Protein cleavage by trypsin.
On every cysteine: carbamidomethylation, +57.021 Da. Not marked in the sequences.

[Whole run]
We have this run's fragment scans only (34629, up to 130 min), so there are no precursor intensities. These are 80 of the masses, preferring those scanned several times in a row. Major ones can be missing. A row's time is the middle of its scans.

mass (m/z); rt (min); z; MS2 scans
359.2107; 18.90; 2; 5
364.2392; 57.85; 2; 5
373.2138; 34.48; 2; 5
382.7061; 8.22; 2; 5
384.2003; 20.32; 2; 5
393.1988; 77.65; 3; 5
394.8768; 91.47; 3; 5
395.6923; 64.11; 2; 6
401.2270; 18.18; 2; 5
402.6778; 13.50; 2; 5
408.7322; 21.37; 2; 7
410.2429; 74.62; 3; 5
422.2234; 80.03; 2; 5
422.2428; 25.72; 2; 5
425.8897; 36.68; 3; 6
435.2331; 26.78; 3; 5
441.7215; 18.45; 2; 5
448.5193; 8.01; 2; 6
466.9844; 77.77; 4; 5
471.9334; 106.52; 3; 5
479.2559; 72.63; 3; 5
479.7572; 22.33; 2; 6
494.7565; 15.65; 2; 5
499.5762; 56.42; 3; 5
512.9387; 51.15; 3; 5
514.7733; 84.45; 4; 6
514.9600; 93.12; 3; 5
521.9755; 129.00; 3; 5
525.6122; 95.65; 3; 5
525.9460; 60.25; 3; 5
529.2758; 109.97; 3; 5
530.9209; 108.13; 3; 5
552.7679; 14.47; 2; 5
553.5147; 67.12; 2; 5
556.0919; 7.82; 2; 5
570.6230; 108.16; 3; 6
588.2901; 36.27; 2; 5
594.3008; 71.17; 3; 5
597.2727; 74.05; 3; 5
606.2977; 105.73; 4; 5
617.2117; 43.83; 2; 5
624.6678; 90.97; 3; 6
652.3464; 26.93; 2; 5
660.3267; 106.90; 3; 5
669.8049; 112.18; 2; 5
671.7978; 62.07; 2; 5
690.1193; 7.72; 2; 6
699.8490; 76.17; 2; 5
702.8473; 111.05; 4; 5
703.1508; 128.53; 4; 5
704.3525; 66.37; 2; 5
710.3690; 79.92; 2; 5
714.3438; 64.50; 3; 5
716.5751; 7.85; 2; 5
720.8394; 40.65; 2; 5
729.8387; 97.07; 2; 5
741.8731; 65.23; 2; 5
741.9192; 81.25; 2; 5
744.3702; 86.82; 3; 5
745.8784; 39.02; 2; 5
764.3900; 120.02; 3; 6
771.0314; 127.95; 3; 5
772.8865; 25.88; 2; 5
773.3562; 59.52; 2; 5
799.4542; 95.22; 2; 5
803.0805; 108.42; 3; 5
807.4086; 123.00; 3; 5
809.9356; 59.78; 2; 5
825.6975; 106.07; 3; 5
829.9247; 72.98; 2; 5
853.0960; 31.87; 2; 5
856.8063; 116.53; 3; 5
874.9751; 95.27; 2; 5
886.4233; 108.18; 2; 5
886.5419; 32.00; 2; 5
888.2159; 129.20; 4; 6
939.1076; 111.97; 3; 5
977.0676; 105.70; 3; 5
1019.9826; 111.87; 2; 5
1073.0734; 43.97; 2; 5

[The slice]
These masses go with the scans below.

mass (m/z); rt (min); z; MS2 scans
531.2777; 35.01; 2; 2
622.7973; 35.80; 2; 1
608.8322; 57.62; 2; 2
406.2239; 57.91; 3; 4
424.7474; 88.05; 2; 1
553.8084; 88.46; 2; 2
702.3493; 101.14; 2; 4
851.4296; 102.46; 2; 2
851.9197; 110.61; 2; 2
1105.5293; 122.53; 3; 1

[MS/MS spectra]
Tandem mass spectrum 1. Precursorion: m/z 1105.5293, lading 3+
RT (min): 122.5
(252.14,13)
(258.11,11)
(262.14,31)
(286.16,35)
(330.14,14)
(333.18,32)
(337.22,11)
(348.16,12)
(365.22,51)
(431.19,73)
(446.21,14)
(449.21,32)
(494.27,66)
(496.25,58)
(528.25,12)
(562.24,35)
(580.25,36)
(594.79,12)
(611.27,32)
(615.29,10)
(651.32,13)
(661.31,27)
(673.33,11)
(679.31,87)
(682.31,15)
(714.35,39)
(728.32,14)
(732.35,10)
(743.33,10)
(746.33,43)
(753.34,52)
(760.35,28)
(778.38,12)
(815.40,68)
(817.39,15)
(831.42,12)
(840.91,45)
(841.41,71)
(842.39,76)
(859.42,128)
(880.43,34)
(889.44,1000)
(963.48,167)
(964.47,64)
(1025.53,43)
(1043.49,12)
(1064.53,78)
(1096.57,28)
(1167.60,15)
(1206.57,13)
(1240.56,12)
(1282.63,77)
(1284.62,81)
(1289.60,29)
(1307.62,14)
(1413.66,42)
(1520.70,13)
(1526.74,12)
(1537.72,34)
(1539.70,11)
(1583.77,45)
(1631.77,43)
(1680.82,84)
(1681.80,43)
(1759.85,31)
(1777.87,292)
Best match: VWQNSMLPSYTMVPPGIEGYTPIAADYADK
Probability: 0.99
Peak labels: 262.14 y2, 333.18 y3, 496.25 y4, 611.27 y5, 682.31 y6, 753.34 y7, 963.48 y9, 1064.53 y10, 1284.62 y12, 1413.66 y13, 1526.74 y14, 1583.77 y15, 1680.82 y16, 840.91 y16++, 1777.87 y17, 889.44 y17++, 286.16 b2, 528.25 b4, 615.29 b5, 746.33 b6, 859.42 b7, 1043.49 b9, 1206.57 b10, 1307.62 b11, 1537.72 b13, 1759.85 y17-H2O, 880.43 y17-H2O++, 728.32 b6-H2O, 841.41 b7-H2O, 842.39 b7-NH3, 1289.60 b11-H2O, 1520.70 b13-NH3, 831.42 a7, 252.14 int(PPG), 258.11 int(AAD), 330.14 int(QNS), 348.16 int(PSY), 365.22 int(PPGI), 446.21 int(NSML), 449.21 int(PSYT), 494.27 int(PPGIE), 580.25 int(PSYTM), 679.31 int(PSYTMV)

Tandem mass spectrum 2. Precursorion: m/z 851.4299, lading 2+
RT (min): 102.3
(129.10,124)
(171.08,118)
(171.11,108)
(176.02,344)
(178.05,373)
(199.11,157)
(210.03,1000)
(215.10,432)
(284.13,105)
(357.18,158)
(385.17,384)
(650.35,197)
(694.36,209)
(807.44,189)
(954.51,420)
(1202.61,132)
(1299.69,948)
Best match: VDSTPTFFINGNVYK
Probability: 0.90
Peak labels: 694.36 y6, 807.44 y7, 954.51 y8, 1299.69 y11, 650.35 y11++, 215.10 b2, 129.10 y1-H2O, 284.13 b3-H2O, 385.17 b4-H2O, 171.11 int(TP-CO), 199.11 int(TP)

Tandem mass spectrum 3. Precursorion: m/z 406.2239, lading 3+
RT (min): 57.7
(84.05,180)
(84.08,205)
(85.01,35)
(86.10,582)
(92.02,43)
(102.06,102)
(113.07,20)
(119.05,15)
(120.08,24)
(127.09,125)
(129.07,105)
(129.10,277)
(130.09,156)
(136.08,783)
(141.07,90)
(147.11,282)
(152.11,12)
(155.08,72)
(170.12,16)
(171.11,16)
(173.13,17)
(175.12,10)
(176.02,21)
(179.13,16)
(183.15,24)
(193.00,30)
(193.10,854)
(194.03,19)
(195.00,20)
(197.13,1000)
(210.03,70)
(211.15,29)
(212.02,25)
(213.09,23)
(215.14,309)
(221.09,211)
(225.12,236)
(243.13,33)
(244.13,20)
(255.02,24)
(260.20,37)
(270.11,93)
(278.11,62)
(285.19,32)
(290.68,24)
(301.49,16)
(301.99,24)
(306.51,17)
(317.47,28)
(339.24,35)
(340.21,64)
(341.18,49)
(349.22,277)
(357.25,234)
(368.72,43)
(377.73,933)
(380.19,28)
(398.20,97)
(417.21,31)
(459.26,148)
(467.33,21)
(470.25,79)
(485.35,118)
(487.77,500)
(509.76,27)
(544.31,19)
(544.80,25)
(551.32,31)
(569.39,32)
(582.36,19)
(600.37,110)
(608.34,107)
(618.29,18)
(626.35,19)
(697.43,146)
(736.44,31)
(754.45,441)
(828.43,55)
Best match: ELGYGPDKPLK
Probability: 0.99
Peak labels: 147.11 y1, 260.20 y2, 357.25 y3, 179.13 y3++, 485.35 y4, 600.37 y5, 697.43 y6, 349.22 y6++, 754.45 y7, 377.73 y7++, 459.26 y8++, 306.51 y8+++, 487.77 y9++, 243.13 b2, 129.10 y1-H2O, 130.09 y1-NH3, 339.24 y3-H2O, 467.33 y4-H2O, 582.36 y5-H2O, 340.21 y6-H2O++, 736.44 y7-H2O, 368.72 y7-H2O++, 225.12 b2-H2O, 102.06 a1, 215.14 a2, 127.09 int(GP-CO), 155.08 int(GP), 171.11 int(LG), 183.15 int(PL-CO), 193.10 int(GY-CO), 211.15 int(PL), 213.09 int(PD), 221.09 int(GY), 244.13 int(DK), 270.11 int(GPD), 278.11 int(GYG), 341.18 int(PDK), 398.20 int(GPDK), 551.32 int(PDKPL), 84.05 imm(E-H2O), 84.08 imm(K-NH3), 86.10 imm(L/I), 136.08 imm(Y)

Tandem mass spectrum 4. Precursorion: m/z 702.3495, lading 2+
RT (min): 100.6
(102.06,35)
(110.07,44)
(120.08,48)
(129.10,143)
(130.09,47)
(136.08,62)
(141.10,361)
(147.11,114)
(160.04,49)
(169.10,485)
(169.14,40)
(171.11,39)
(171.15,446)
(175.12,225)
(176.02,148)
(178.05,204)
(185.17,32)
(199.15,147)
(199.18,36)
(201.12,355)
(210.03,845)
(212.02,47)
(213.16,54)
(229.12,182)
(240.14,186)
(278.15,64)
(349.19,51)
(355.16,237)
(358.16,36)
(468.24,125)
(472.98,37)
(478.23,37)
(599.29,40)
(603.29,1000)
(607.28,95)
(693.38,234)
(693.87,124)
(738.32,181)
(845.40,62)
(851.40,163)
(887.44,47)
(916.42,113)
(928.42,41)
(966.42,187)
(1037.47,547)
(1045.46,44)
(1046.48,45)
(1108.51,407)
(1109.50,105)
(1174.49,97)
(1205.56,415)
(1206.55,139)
Best match: VVPAADLMEEAMK
Probability: 0.99
Peak labels: 147.11 y1, 278.15 y2, 349.19 y3, 478.23 y4, 607.28 y5, 738.32 y6, 851.40 y7, 966.42 y8, 1037.47 y9, 1108.51 y10, 1205.56 y11, 603.29 y11++, 199.15 b2, 129.10 y1-H2O, 130.09 y1-NH3, 171.15 a2, 141.10 int(PA-CO), 169.10 int(PA), 201.12 int(DL-CO), 229.12 int(DL), 240.14 int(PAA), 355.16 int(PAAD), 468.24 int(PAADL), 599.29 int(PAADLM), 102.06 imm(E)

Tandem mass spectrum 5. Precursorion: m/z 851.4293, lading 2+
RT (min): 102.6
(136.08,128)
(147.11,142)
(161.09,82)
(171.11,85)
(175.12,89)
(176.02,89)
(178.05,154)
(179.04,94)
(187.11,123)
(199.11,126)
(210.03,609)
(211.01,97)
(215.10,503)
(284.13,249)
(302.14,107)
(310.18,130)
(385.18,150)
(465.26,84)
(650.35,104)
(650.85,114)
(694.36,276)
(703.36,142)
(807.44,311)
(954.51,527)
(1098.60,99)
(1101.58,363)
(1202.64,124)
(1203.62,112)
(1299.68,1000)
Same precursor as scan 2 and at about the same time. Recurring here: that scan's b2, y6, y7, y8, y11 and y11++.
Best match: VDSTPTFFINGNVYK
Probability: 0.99
Peak labels: 147.11 y1, 310.18 y2, 694.36 y6, 807.44 y7, 954.51 y8, 1101.58 y9, 1202.64 y10, 1299.68 y11, 650.35 y11++, 215.10 b2, 302.14 b3, 284.13 b3-H2O, 385.18 b4-H2O, 187.11 a2, 171.11 int(TP-CO), 199.11 int(TP), 136.08 imm(Y), 650.85 y11++ iso1

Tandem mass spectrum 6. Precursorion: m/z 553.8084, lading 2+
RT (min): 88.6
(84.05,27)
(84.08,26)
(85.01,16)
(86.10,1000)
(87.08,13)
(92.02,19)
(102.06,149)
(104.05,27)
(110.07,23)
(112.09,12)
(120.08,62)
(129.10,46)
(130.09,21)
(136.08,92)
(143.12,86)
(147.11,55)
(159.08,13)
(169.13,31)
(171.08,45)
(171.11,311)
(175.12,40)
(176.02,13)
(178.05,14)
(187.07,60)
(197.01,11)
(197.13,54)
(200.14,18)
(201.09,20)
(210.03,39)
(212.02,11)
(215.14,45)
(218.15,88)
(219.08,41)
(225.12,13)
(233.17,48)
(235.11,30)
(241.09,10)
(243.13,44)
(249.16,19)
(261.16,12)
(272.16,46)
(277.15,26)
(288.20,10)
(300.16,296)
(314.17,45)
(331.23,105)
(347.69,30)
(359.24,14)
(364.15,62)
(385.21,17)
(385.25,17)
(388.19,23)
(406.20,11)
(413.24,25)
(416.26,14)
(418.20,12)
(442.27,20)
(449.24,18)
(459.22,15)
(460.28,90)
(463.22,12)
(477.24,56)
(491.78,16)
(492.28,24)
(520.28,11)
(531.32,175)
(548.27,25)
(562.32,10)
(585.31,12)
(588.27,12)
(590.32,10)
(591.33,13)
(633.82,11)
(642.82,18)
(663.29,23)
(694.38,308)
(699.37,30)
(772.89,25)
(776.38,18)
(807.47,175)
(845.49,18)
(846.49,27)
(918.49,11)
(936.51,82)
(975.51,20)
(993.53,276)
Best match: LGELYAELAK
Probability: 0.99
Peak labels: 147.11 y1, 218.15 y2, 331.23 y3, 460.28 y4, 531.32 y5, 694.38 y6, 347.69 y6++, 807.47 y7, 936.51 y8, 993.53 y9, 171.11 b2, 300.16 b3, 413.24 b4, 776.38 b7, 129.10 y1-H2O, 130.09 y1-NH3, 200.14 y2-H2O, 442.27 y4-H2O, 975.51 y9-H2O, 143.12 a2, 272.16 a3, 385.25 a4, 159.08 int(GE-CO), 187.07 int(GE), 201.09 int(AE), 215.14 int(EL-CO), 225.12 int(EL-H2O), 235.11 int(YA), 243.13 int(EL), 249.16 int(LY-CO), 277.15 int(LY), 314.17 int(AEL), 364.15 int(YAE), 385.21 int(AELA), 388.19 int(ELY-H2O), 406.20 int(ELY), 463.22 int(GELY), 477.24 int(ELYA), 84.05 imm(E-H2O), 84.08 imm(K-NH3), 86.10 imm(L/I), 102.06 imm(E), 136.08 imm(Y)

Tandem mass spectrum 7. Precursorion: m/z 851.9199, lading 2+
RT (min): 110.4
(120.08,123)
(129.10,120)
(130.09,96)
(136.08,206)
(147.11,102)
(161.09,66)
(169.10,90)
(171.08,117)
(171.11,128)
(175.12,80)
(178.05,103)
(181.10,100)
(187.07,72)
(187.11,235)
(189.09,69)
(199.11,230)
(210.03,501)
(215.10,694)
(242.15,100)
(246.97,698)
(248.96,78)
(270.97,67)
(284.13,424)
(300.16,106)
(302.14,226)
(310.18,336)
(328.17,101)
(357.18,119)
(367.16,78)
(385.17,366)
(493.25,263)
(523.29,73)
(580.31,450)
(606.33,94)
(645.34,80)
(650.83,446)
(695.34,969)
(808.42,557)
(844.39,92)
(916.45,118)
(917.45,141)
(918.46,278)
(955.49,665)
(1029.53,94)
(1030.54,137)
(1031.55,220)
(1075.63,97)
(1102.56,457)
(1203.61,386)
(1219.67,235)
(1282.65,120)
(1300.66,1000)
Against scan 2, the neutral mass is about 0.98 Da heavier. Recurring here: that scan's b2. Moved by the same mass, divided by the ion's charge: scan 2's y6 to 695.34, y7 to 808.42, y8 to 955.49, y11 to 1300.66, y11++ to 650.83.
Best match: VDSTPTFFIN(+0.98)GNVYK
Probability: 0.99
Peak labels: 147.11 y1, 310.18 y2, 523.29 y4, 580.31 y5, 695.34 y6, 808.42 y7, 955.49 y8, 1102.56 y9, 1203.61 y10, 1300.66 y11, 650.83 y11++, 215.10 b2, 302.14 b3, 129.10 y1-H2O, 130.09 y1-NH3, 1282.65 y11-H2O, 284.13 b3-H2O, 385.17 b4-H2O, 187.11 a2, 161.09 int(ST-CO), 171.08 int(ST-H2O), 171.11 int(TP-CO), 181.10 int(TP-H2O), 189.09 int(ST), 199.11 int(TP), 300.16 int(TPT), 606.33 int(PTFFI), 120.08 imm(F), 136.08 imm(Y)

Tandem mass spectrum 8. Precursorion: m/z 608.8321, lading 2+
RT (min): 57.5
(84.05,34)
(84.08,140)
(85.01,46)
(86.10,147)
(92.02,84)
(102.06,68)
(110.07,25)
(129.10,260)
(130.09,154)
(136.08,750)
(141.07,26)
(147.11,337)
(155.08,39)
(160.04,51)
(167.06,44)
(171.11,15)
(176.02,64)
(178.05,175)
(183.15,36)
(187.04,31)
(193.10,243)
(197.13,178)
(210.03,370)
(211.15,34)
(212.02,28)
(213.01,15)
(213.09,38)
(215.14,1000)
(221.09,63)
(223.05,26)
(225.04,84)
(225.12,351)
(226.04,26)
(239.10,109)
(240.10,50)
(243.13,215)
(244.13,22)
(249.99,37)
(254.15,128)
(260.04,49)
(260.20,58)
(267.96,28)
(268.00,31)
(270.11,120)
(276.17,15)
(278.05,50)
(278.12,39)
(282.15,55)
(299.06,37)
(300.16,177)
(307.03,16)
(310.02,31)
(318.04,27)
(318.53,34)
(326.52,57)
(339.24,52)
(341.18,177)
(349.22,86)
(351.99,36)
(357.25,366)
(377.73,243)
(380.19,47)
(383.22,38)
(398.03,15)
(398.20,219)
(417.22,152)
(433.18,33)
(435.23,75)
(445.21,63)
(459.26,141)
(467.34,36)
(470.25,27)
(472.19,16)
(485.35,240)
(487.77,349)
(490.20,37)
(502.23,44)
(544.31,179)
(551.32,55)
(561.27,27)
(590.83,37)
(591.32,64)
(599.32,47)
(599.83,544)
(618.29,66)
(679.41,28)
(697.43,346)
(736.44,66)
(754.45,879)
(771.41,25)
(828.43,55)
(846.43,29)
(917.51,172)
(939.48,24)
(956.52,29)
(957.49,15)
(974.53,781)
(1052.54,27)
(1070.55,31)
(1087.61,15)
The same neutral mass as scan 3, at another charge and at about the same time. Recurring here: that scan's y3, y4, y6, y6++, y7, y7++, y8++ and y9++.
Best match: ELGYGPDKPLK
Probability: 0.99
Peak labels: 147.11 y1, 260.20 y2, 357.25 y3, 485.35 y4, 697.43 y6, 349.22 y6++, 754.45 y7, 377.73 y7++, 917.51 y8, 459.26 y8++, 974.53 y9, 487.77 y9++, 1087.61 y10, 544.31 y10++, 243.13 b2, 300.16 b3, 1070.55 b10, 129.10 y1-H2O, 130.09 y1-NH3, 339.24 y3-H2O, 467.34 y4-H2O, 679.41 y6-H2O, 736.44 y7-H2O, 956.52 y9-H2O, 225.12 b2-H2O, 282.15 b3-H2O, 445.21 b4-H2O, 502.23 b5-H2O, 1052.54 b10-H2O, 102.06 a1, 215.14 a2, 599.83 prec-H2O++, 155.08 int(GP), 171.11 int(LG), 183.15 int(PL-CO), 193.10 int(GY-CO), 211.15 int(PL), 213.09 int(PD), 221.09 int(GY), 244.13 int(DK), 270.11 int(GPD), 278.12 int(GYG), 341.18 int(PDK), 398.20 int(GPDK), 433.18 int(YGPD), 551.32 int(PDKPL), 84.05 imm(E-H2O), 84.08 imm(K-NH3), 86.10 imm(L/I), 136.08 imm(Y)

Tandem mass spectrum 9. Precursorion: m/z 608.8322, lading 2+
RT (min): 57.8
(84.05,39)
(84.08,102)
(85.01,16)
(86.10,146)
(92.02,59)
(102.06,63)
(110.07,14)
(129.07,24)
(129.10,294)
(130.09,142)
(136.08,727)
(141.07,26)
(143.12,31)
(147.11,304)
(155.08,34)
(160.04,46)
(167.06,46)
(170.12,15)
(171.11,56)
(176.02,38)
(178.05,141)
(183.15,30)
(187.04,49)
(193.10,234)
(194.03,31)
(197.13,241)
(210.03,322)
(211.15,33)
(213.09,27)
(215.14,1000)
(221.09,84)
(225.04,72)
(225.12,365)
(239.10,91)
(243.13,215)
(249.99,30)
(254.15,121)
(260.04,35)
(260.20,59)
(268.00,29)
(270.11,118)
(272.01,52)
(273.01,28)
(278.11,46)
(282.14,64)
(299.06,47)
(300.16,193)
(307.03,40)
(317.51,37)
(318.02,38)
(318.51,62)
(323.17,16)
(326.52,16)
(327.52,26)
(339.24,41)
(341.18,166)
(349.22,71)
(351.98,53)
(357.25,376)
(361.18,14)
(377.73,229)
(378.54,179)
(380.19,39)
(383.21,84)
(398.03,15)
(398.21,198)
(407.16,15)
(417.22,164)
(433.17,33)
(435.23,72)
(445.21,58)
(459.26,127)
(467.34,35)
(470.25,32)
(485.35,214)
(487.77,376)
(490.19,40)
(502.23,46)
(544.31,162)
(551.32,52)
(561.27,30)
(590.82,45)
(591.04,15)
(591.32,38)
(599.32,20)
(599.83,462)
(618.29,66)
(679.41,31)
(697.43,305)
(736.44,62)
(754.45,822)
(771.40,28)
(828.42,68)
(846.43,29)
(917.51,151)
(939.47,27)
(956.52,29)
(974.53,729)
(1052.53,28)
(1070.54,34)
Same neutral mass as scan 3, at another charge and at about the same time. Shared peaks include scan 3's y3, y4, y6, y6++, y7, y7++, y8++ and y9++.
Best match: ELGYGPDKPLK
Probability: 0.99
Peak labels: 147.11 y1, 260.20 y2, 357.25 y3, 485.35 y4, 697.43 y6, 349.22 y6++, 754.45 y7, 377.73 y7++, 917.51 y8, 459.26 y8++, 974.53 y9, 487.77 y9++, 544.31 y10++, 243.13 b2, 300.16 b3, 129.10 y1-H2O, 130.09 y1-NH3, 339.24 y3-H2O, 467.34 y4-H2O, 679.41 y6-H2O, 736.44 y7-H2O, 956.52 y9-H2O, 225.12 b2-H2O, 282.14 b3-H2O, 445.21 b4-H2O, 502.23 b5-H2O, 939.47 b9-H2O, 102.06 a1, 215.14 a2, 599.83 prec-H2O++, 143.12 int(LG-CO), 155.08 int(GP), 171.11 int(LG), 183.15 int(PL-CO), 193.10 int(GY-CO), 211.15 int(PL), 213.09 int(PD), 221.09 int(GY), 270.11 int(GPD), 278.11 int(GYG), 341.18 int(PDK), 398.21 int(GPDK), 433.17 int(YGPD), 551.32 int(PDKPL), 84.05 imm(E-H2O), 84.08 imm(K-NH3), 86.10 imm(L/I), 136.08 imm(Y)

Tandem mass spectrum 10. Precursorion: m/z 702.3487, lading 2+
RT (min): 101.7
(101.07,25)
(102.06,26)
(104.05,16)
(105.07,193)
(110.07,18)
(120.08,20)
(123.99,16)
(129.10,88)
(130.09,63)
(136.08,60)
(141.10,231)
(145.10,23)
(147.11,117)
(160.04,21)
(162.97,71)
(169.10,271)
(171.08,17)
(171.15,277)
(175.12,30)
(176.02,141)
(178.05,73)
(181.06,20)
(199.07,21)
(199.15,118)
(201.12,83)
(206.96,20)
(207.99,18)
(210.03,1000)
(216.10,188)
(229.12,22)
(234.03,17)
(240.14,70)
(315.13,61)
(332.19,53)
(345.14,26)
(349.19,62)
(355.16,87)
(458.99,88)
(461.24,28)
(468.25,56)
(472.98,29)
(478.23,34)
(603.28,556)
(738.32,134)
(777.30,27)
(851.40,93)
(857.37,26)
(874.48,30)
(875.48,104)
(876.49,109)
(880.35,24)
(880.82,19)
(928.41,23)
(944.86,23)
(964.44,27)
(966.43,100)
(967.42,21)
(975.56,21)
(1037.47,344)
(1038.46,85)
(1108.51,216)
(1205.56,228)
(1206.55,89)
The same precursor as scan 4. The peaks in common include that scan's y4, y6, y7, y8, y9, y10, y11 and y11++.
Best match: VVPAADLMEEAMK
Probability: 0.99
Peak labels: 147.11 y1, 349.19 y3, 478.23 y4, 738.32 y6, 851.40 y7, 966.43 y8, 1037.47 y9, 1108.51 y10, 1205.56 y11, 603.28 y11++, 199.15 b2, 129.10 y1-H2O, 130.09 y1-NH3, 171.15 a2, 240.14 int(PAA), 355.16 int(PAAD), 468.25 int(PAADL), 102.06 imm(E), 104.05 imm(M)

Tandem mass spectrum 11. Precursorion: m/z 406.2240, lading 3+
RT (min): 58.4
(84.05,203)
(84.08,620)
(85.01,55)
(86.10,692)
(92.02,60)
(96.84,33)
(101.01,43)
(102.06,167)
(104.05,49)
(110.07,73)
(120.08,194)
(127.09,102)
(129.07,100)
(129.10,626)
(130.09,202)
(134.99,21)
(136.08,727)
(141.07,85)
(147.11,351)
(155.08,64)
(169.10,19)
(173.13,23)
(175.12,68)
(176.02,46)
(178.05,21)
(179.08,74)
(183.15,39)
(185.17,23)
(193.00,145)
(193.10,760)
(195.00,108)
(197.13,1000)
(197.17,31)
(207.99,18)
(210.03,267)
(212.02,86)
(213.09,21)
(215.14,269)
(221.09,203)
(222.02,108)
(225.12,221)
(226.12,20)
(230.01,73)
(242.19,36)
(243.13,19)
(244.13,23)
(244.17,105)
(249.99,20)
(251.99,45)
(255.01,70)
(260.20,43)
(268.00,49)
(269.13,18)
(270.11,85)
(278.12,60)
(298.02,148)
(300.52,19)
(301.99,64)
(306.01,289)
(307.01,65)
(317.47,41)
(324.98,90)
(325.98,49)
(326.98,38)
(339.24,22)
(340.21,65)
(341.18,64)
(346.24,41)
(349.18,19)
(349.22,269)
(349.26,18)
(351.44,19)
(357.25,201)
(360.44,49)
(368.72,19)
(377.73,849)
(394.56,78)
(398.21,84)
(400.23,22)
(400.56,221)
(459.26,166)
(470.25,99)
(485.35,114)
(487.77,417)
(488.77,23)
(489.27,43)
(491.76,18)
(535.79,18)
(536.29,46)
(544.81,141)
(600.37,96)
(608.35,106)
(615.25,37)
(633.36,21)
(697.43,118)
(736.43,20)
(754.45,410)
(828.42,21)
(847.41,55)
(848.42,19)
The same precursor as scan 3. Recurring here: scan 3's y4, y5, y6, y6++, y7, y7++, y8++ and y9++.
Best match: ELGYGPDKPLK
Probability: 0.99
Peak labels: 147.11 y1, 260.20 y2, 357.25 y3, 485.35 y4, 600.37 y5, 697.43 y6, 349.22 y6++, 754.45 y7, 377.73 y7++, 459.26 y8++, 487.77 y9++, 243.13 b2, 129.10 y1-H2O, 130.09 y1-NH3, 242.19 y2-H2O, 339.24 y3-H2O, 340.21 y6-H2O++, 368.72 y7-H2O++, 225.12 b2-H2O, 102.06 a1, 215.14 a2, 127.09 int(GP-CO), 155.08 int(GP), 193.10 int(GY-CO), 213.09 int(PD), 221.09 int(GY), 244.13 int(DK), 270.11 int(GPD), 278.12 int(GYG), 341.18 int(PDK), 398.21 int(GPDK), 84.05 imm(E-H2O), 84.08 imm(K-NH3), 86.10 imm(L/I), 136.08 imm(Y)

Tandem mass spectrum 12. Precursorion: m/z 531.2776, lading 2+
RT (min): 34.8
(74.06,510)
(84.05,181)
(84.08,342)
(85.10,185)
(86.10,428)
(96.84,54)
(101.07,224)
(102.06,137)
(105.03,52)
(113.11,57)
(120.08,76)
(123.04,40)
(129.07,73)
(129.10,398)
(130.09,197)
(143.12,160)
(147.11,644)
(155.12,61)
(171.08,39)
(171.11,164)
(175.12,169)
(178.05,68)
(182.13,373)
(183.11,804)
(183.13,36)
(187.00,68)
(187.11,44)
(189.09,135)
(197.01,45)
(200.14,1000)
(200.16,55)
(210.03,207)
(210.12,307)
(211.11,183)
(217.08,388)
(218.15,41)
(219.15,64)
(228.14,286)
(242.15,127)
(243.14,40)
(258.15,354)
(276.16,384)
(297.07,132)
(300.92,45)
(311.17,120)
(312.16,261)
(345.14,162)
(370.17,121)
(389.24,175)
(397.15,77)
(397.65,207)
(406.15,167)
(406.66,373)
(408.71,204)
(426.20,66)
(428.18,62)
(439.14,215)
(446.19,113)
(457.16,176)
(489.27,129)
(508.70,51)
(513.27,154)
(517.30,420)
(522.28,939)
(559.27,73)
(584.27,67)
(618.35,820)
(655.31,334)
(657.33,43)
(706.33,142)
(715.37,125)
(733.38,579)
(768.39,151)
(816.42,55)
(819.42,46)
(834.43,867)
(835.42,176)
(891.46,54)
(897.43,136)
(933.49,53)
Best match: QVTDTGAIEK
Probability: 0.99
Peak labels: 147.11 y1, 276.16 y2, 389.24 y3, 517.30 y5, 618.35 y6, 733.38 y7, 834.43 y8, 933.49 y9, 228.14 b2, 129.10 y1-H2O, 130.09 y1-NH3, 258.15 y2-H2O, 715.37 y7-H2O, 816.42 y8-H2O, 408.71 y8-H2O++, 210.12 b2-H2O, 211.11 b2-NH3, 311.17 b3-H2O, 312.16 b3-NH3, 426.20 b4-H2O, 584.27 b6-H2O, 655.31 b7-H2O, 768.39 b8-H2O, 897.43 b9-H2O, 101.07 a1, 200.14 a2, 522.28 prec-H2O++, 129.07 int(GA), 189.09 int(TD-CO), 217.08 int(TD), 242.15 int(GAI), 243.14 int(IE), 345.14 int(DTGA), 74.06 imm(T), 84.05 imm(E-H2O), 84.08 imm(K-NH3), 86.10 imm(L/I), 102.06 imm(E)

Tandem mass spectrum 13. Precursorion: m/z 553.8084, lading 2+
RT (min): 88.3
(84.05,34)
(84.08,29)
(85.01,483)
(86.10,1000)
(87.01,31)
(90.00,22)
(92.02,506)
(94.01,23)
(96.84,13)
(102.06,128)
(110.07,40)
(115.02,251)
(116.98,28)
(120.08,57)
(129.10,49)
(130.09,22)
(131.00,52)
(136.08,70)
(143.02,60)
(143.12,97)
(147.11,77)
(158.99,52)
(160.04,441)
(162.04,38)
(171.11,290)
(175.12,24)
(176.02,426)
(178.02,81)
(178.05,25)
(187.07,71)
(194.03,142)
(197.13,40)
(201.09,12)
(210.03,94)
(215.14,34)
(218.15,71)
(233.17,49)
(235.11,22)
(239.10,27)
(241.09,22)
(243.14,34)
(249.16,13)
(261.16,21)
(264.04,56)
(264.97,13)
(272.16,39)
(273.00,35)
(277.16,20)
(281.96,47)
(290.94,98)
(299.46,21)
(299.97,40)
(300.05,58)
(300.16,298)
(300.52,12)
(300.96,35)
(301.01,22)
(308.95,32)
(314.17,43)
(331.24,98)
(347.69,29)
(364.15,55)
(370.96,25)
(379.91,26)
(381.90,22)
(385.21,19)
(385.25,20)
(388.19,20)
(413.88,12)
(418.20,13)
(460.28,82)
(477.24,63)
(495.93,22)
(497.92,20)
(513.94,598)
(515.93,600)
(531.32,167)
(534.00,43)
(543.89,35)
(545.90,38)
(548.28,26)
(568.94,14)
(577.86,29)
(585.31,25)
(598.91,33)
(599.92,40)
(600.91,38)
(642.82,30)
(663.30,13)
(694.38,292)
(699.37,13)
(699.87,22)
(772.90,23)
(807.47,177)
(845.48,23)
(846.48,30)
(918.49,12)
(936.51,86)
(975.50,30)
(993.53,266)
The same precursor as scan 6 and at about the same time. The peaks in common include scan 6's y3, y4, y5, y6, y6++, y7, y8 and y9.
Best match: LGELYAELAK
Probability: 0.99
Peak labels: 147.11 y1, 218.15 y2, 331.24 y3, 460.28 y4, 531.32 y5, 694.38 y6, 347.69 y6++, 807.47 y7, 936.51 y8, 993.53 y9, 171.11 b2, 300.16 b3, 129.10 y1-H2O, 130.09 y1-NH3, 918.49 y8-H2O, 143.12 a2, 272.16 a3, 314.17 int(AEL), 364.15 int(YAE), 385.21 int(AELA), 477.24 int(ELYA), 84.05 imm(E-H2O), 84.08 imm(K-NH3), 86.10 imm(L/I), 102.06 imm(E), 136.08 imm(Y)

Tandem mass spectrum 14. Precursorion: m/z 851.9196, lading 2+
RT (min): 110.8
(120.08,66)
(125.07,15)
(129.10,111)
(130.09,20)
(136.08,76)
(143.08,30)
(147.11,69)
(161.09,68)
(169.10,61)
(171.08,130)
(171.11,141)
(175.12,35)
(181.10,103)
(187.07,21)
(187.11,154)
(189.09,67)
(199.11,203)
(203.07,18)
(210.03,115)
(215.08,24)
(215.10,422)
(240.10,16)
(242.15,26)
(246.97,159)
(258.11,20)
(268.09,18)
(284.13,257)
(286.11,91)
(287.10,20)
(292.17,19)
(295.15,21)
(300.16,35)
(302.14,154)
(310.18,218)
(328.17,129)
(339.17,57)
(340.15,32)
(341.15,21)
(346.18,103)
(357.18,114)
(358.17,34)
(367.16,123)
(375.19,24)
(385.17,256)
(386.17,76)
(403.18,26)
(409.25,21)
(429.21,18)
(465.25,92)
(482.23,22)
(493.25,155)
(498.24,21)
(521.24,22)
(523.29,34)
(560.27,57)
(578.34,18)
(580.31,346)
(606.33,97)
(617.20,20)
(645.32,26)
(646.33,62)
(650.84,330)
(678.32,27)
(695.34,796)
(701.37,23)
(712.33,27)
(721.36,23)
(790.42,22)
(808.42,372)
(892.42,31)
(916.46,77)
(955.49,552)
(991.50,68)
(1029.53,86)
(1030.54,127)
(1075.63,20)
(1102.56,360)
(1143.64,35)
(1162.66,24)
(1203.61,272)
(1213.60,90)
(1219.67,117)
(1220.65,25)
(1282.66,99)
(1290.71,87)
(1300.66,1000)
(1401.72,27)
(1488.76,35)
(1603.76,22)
The same precursor as scan 7 and at about the same time. Shared peaks include that scan's y5, y6, y7, y8, y9, y10, y11 and y11++.
Best match: VDSTPTFFIN(+0.98)GNVYK
Probability: 0.99
Peak labels: 147.11 y1, 310.18 y2, 409.25 y3, 523.29 y4, 580.31 y5, 695.34 y6, 808.42 y7, 955.49 y8, 1102.56 y9, 1203.61 y10, 1300.66 y11, 650.84 y11++, 1401.72 y12, 1488.76 y13, 1603.76 y14, 215.10 b2, 302.14 b3, 403.18 b4, 129.10 y1-H2O, 130.09 y1-NH3, 292.17 y2-H2O, 678.32 y6-NH3, 1282.66 y11-H2O, 284.13 b3-H2O, 385.17 b4-H2O, 482.23 b5-H2O, 187.11 a2, 375.19 a4, 161.09 int(ST-CO), 171.08 int(ST-H2O), 171.11 int(TP-CO), 181.10 int(TP-H2O), 189.09 int(ST), 199.11 int(TP), 203.07 int(DS), 287.10 int(N(+0.98)GN), 295.15 int(FF), 300.16 int(TPT), 328.17 int(PTF-H2O), 346.18 int(PTF), 493.25 int(PTFF), 606.33 int(PTFFI), 721.36 int(PTFFIN(+0.98)), 120.08 imm(F), 136.08 imm(Y)

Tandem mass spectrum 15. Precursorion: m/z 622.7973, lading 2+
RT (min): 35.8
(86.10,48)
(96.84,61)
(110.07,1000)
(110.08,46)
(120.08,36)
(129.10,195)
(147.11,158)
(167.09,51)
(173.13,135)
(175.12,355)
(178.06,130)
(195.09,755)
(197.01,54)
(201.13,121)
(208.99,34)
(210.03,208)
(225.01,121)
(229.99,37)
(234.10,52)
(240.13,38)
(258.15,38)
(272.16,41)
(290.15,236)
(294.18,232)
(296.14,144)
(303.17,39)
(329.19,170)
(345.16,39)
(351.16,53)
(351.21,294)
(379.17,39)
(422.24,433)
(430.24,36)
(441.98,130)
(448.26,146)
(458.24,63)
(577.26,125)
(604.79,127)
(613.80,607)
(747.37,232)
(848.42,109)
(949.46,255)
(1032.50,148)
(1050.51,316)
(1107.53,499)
Best match: HGTTTGISAEDR
Probability: 0.99
Peak labels: 175.12 y1, 290.15 y2, 577.26 y5, 747.37 y7, 848.42 y8, 949.46 y9, 1050.51 y10, 1107.53 y11, 195.09 b2, 296.14 b3, 1032.50 y10-H2O, 379.17 b4-H2O, 167.09 a2, 613.80 prec-H2O++, 173.13 int(IS-CO), 201.13 int(IS), 240.13 int(GIS-H2O), 258.15 int(GIS), 272.16 int(TGI), 329.19 int(GISA), 86.10 imm(L/I), 110.07 imm(H)

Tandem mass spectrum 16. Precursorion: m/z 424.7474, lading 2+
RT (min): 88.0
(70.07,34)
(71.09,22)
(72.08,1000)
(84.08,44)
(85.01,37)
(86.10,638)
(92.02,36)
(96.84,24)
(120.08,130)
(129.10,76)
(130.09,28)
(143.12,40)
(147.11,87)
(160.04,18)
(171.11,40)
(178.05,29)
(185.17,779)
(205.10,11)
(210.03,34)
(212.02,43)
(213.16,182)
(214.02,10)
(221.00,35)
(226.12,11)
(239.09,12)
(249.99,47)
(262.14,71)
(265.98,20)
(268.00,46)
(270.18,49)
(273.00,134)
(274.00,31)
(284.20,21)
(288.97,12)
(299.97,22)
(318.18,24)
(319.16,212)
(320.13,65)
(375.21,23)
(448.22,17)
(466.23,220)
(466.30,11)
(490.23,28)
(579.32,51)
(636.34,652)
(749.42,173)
Best match: VLGLFGDK
Probability: 0.99
Peak labels: 147.11 y1, 262.14 y2, 319.16 y3, 466.23 y4, 579.32 y5, 636.34 y6, 749.42 y7, 213.16 b2, 270.18 b3, 129.10 y1-H2O, 130.09 y1-NH3, 448.22 y4-H2O, 185.17 a2, 143.12 int(LG-CO), 171.11 int(LG), 205.10 int(FG), 284.20 int(LGL), 318.18 int(GLF), 320.13 int(FGD), 72.08 imm(V), 84.08 imm(K-NH3), 86.10 imm(L/I), 120.08 imm(F)

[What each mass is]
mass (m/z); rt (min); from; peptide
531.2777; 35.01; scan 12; QVTDTGAIEK
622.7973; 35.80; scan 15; HGTTTGISAEDR
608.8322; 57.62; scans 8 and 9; ELGYGPDKPLK
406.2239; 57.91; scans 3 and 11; ELGYGPDKPLK
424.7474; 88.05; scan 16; VLGLFGDK
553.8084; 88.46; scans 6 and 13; LGELYAELAK
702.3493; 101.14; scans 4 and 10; VVPAADLMEEAMK
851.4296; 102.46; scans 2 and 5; VDSTPTFFINGNVYK
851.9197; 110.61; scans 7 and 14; VDSTPTFFIN(+0.98)GNVYK
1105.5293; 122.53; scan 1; VWQNSMLPSYTMVPPGIEGYTPIAADYADK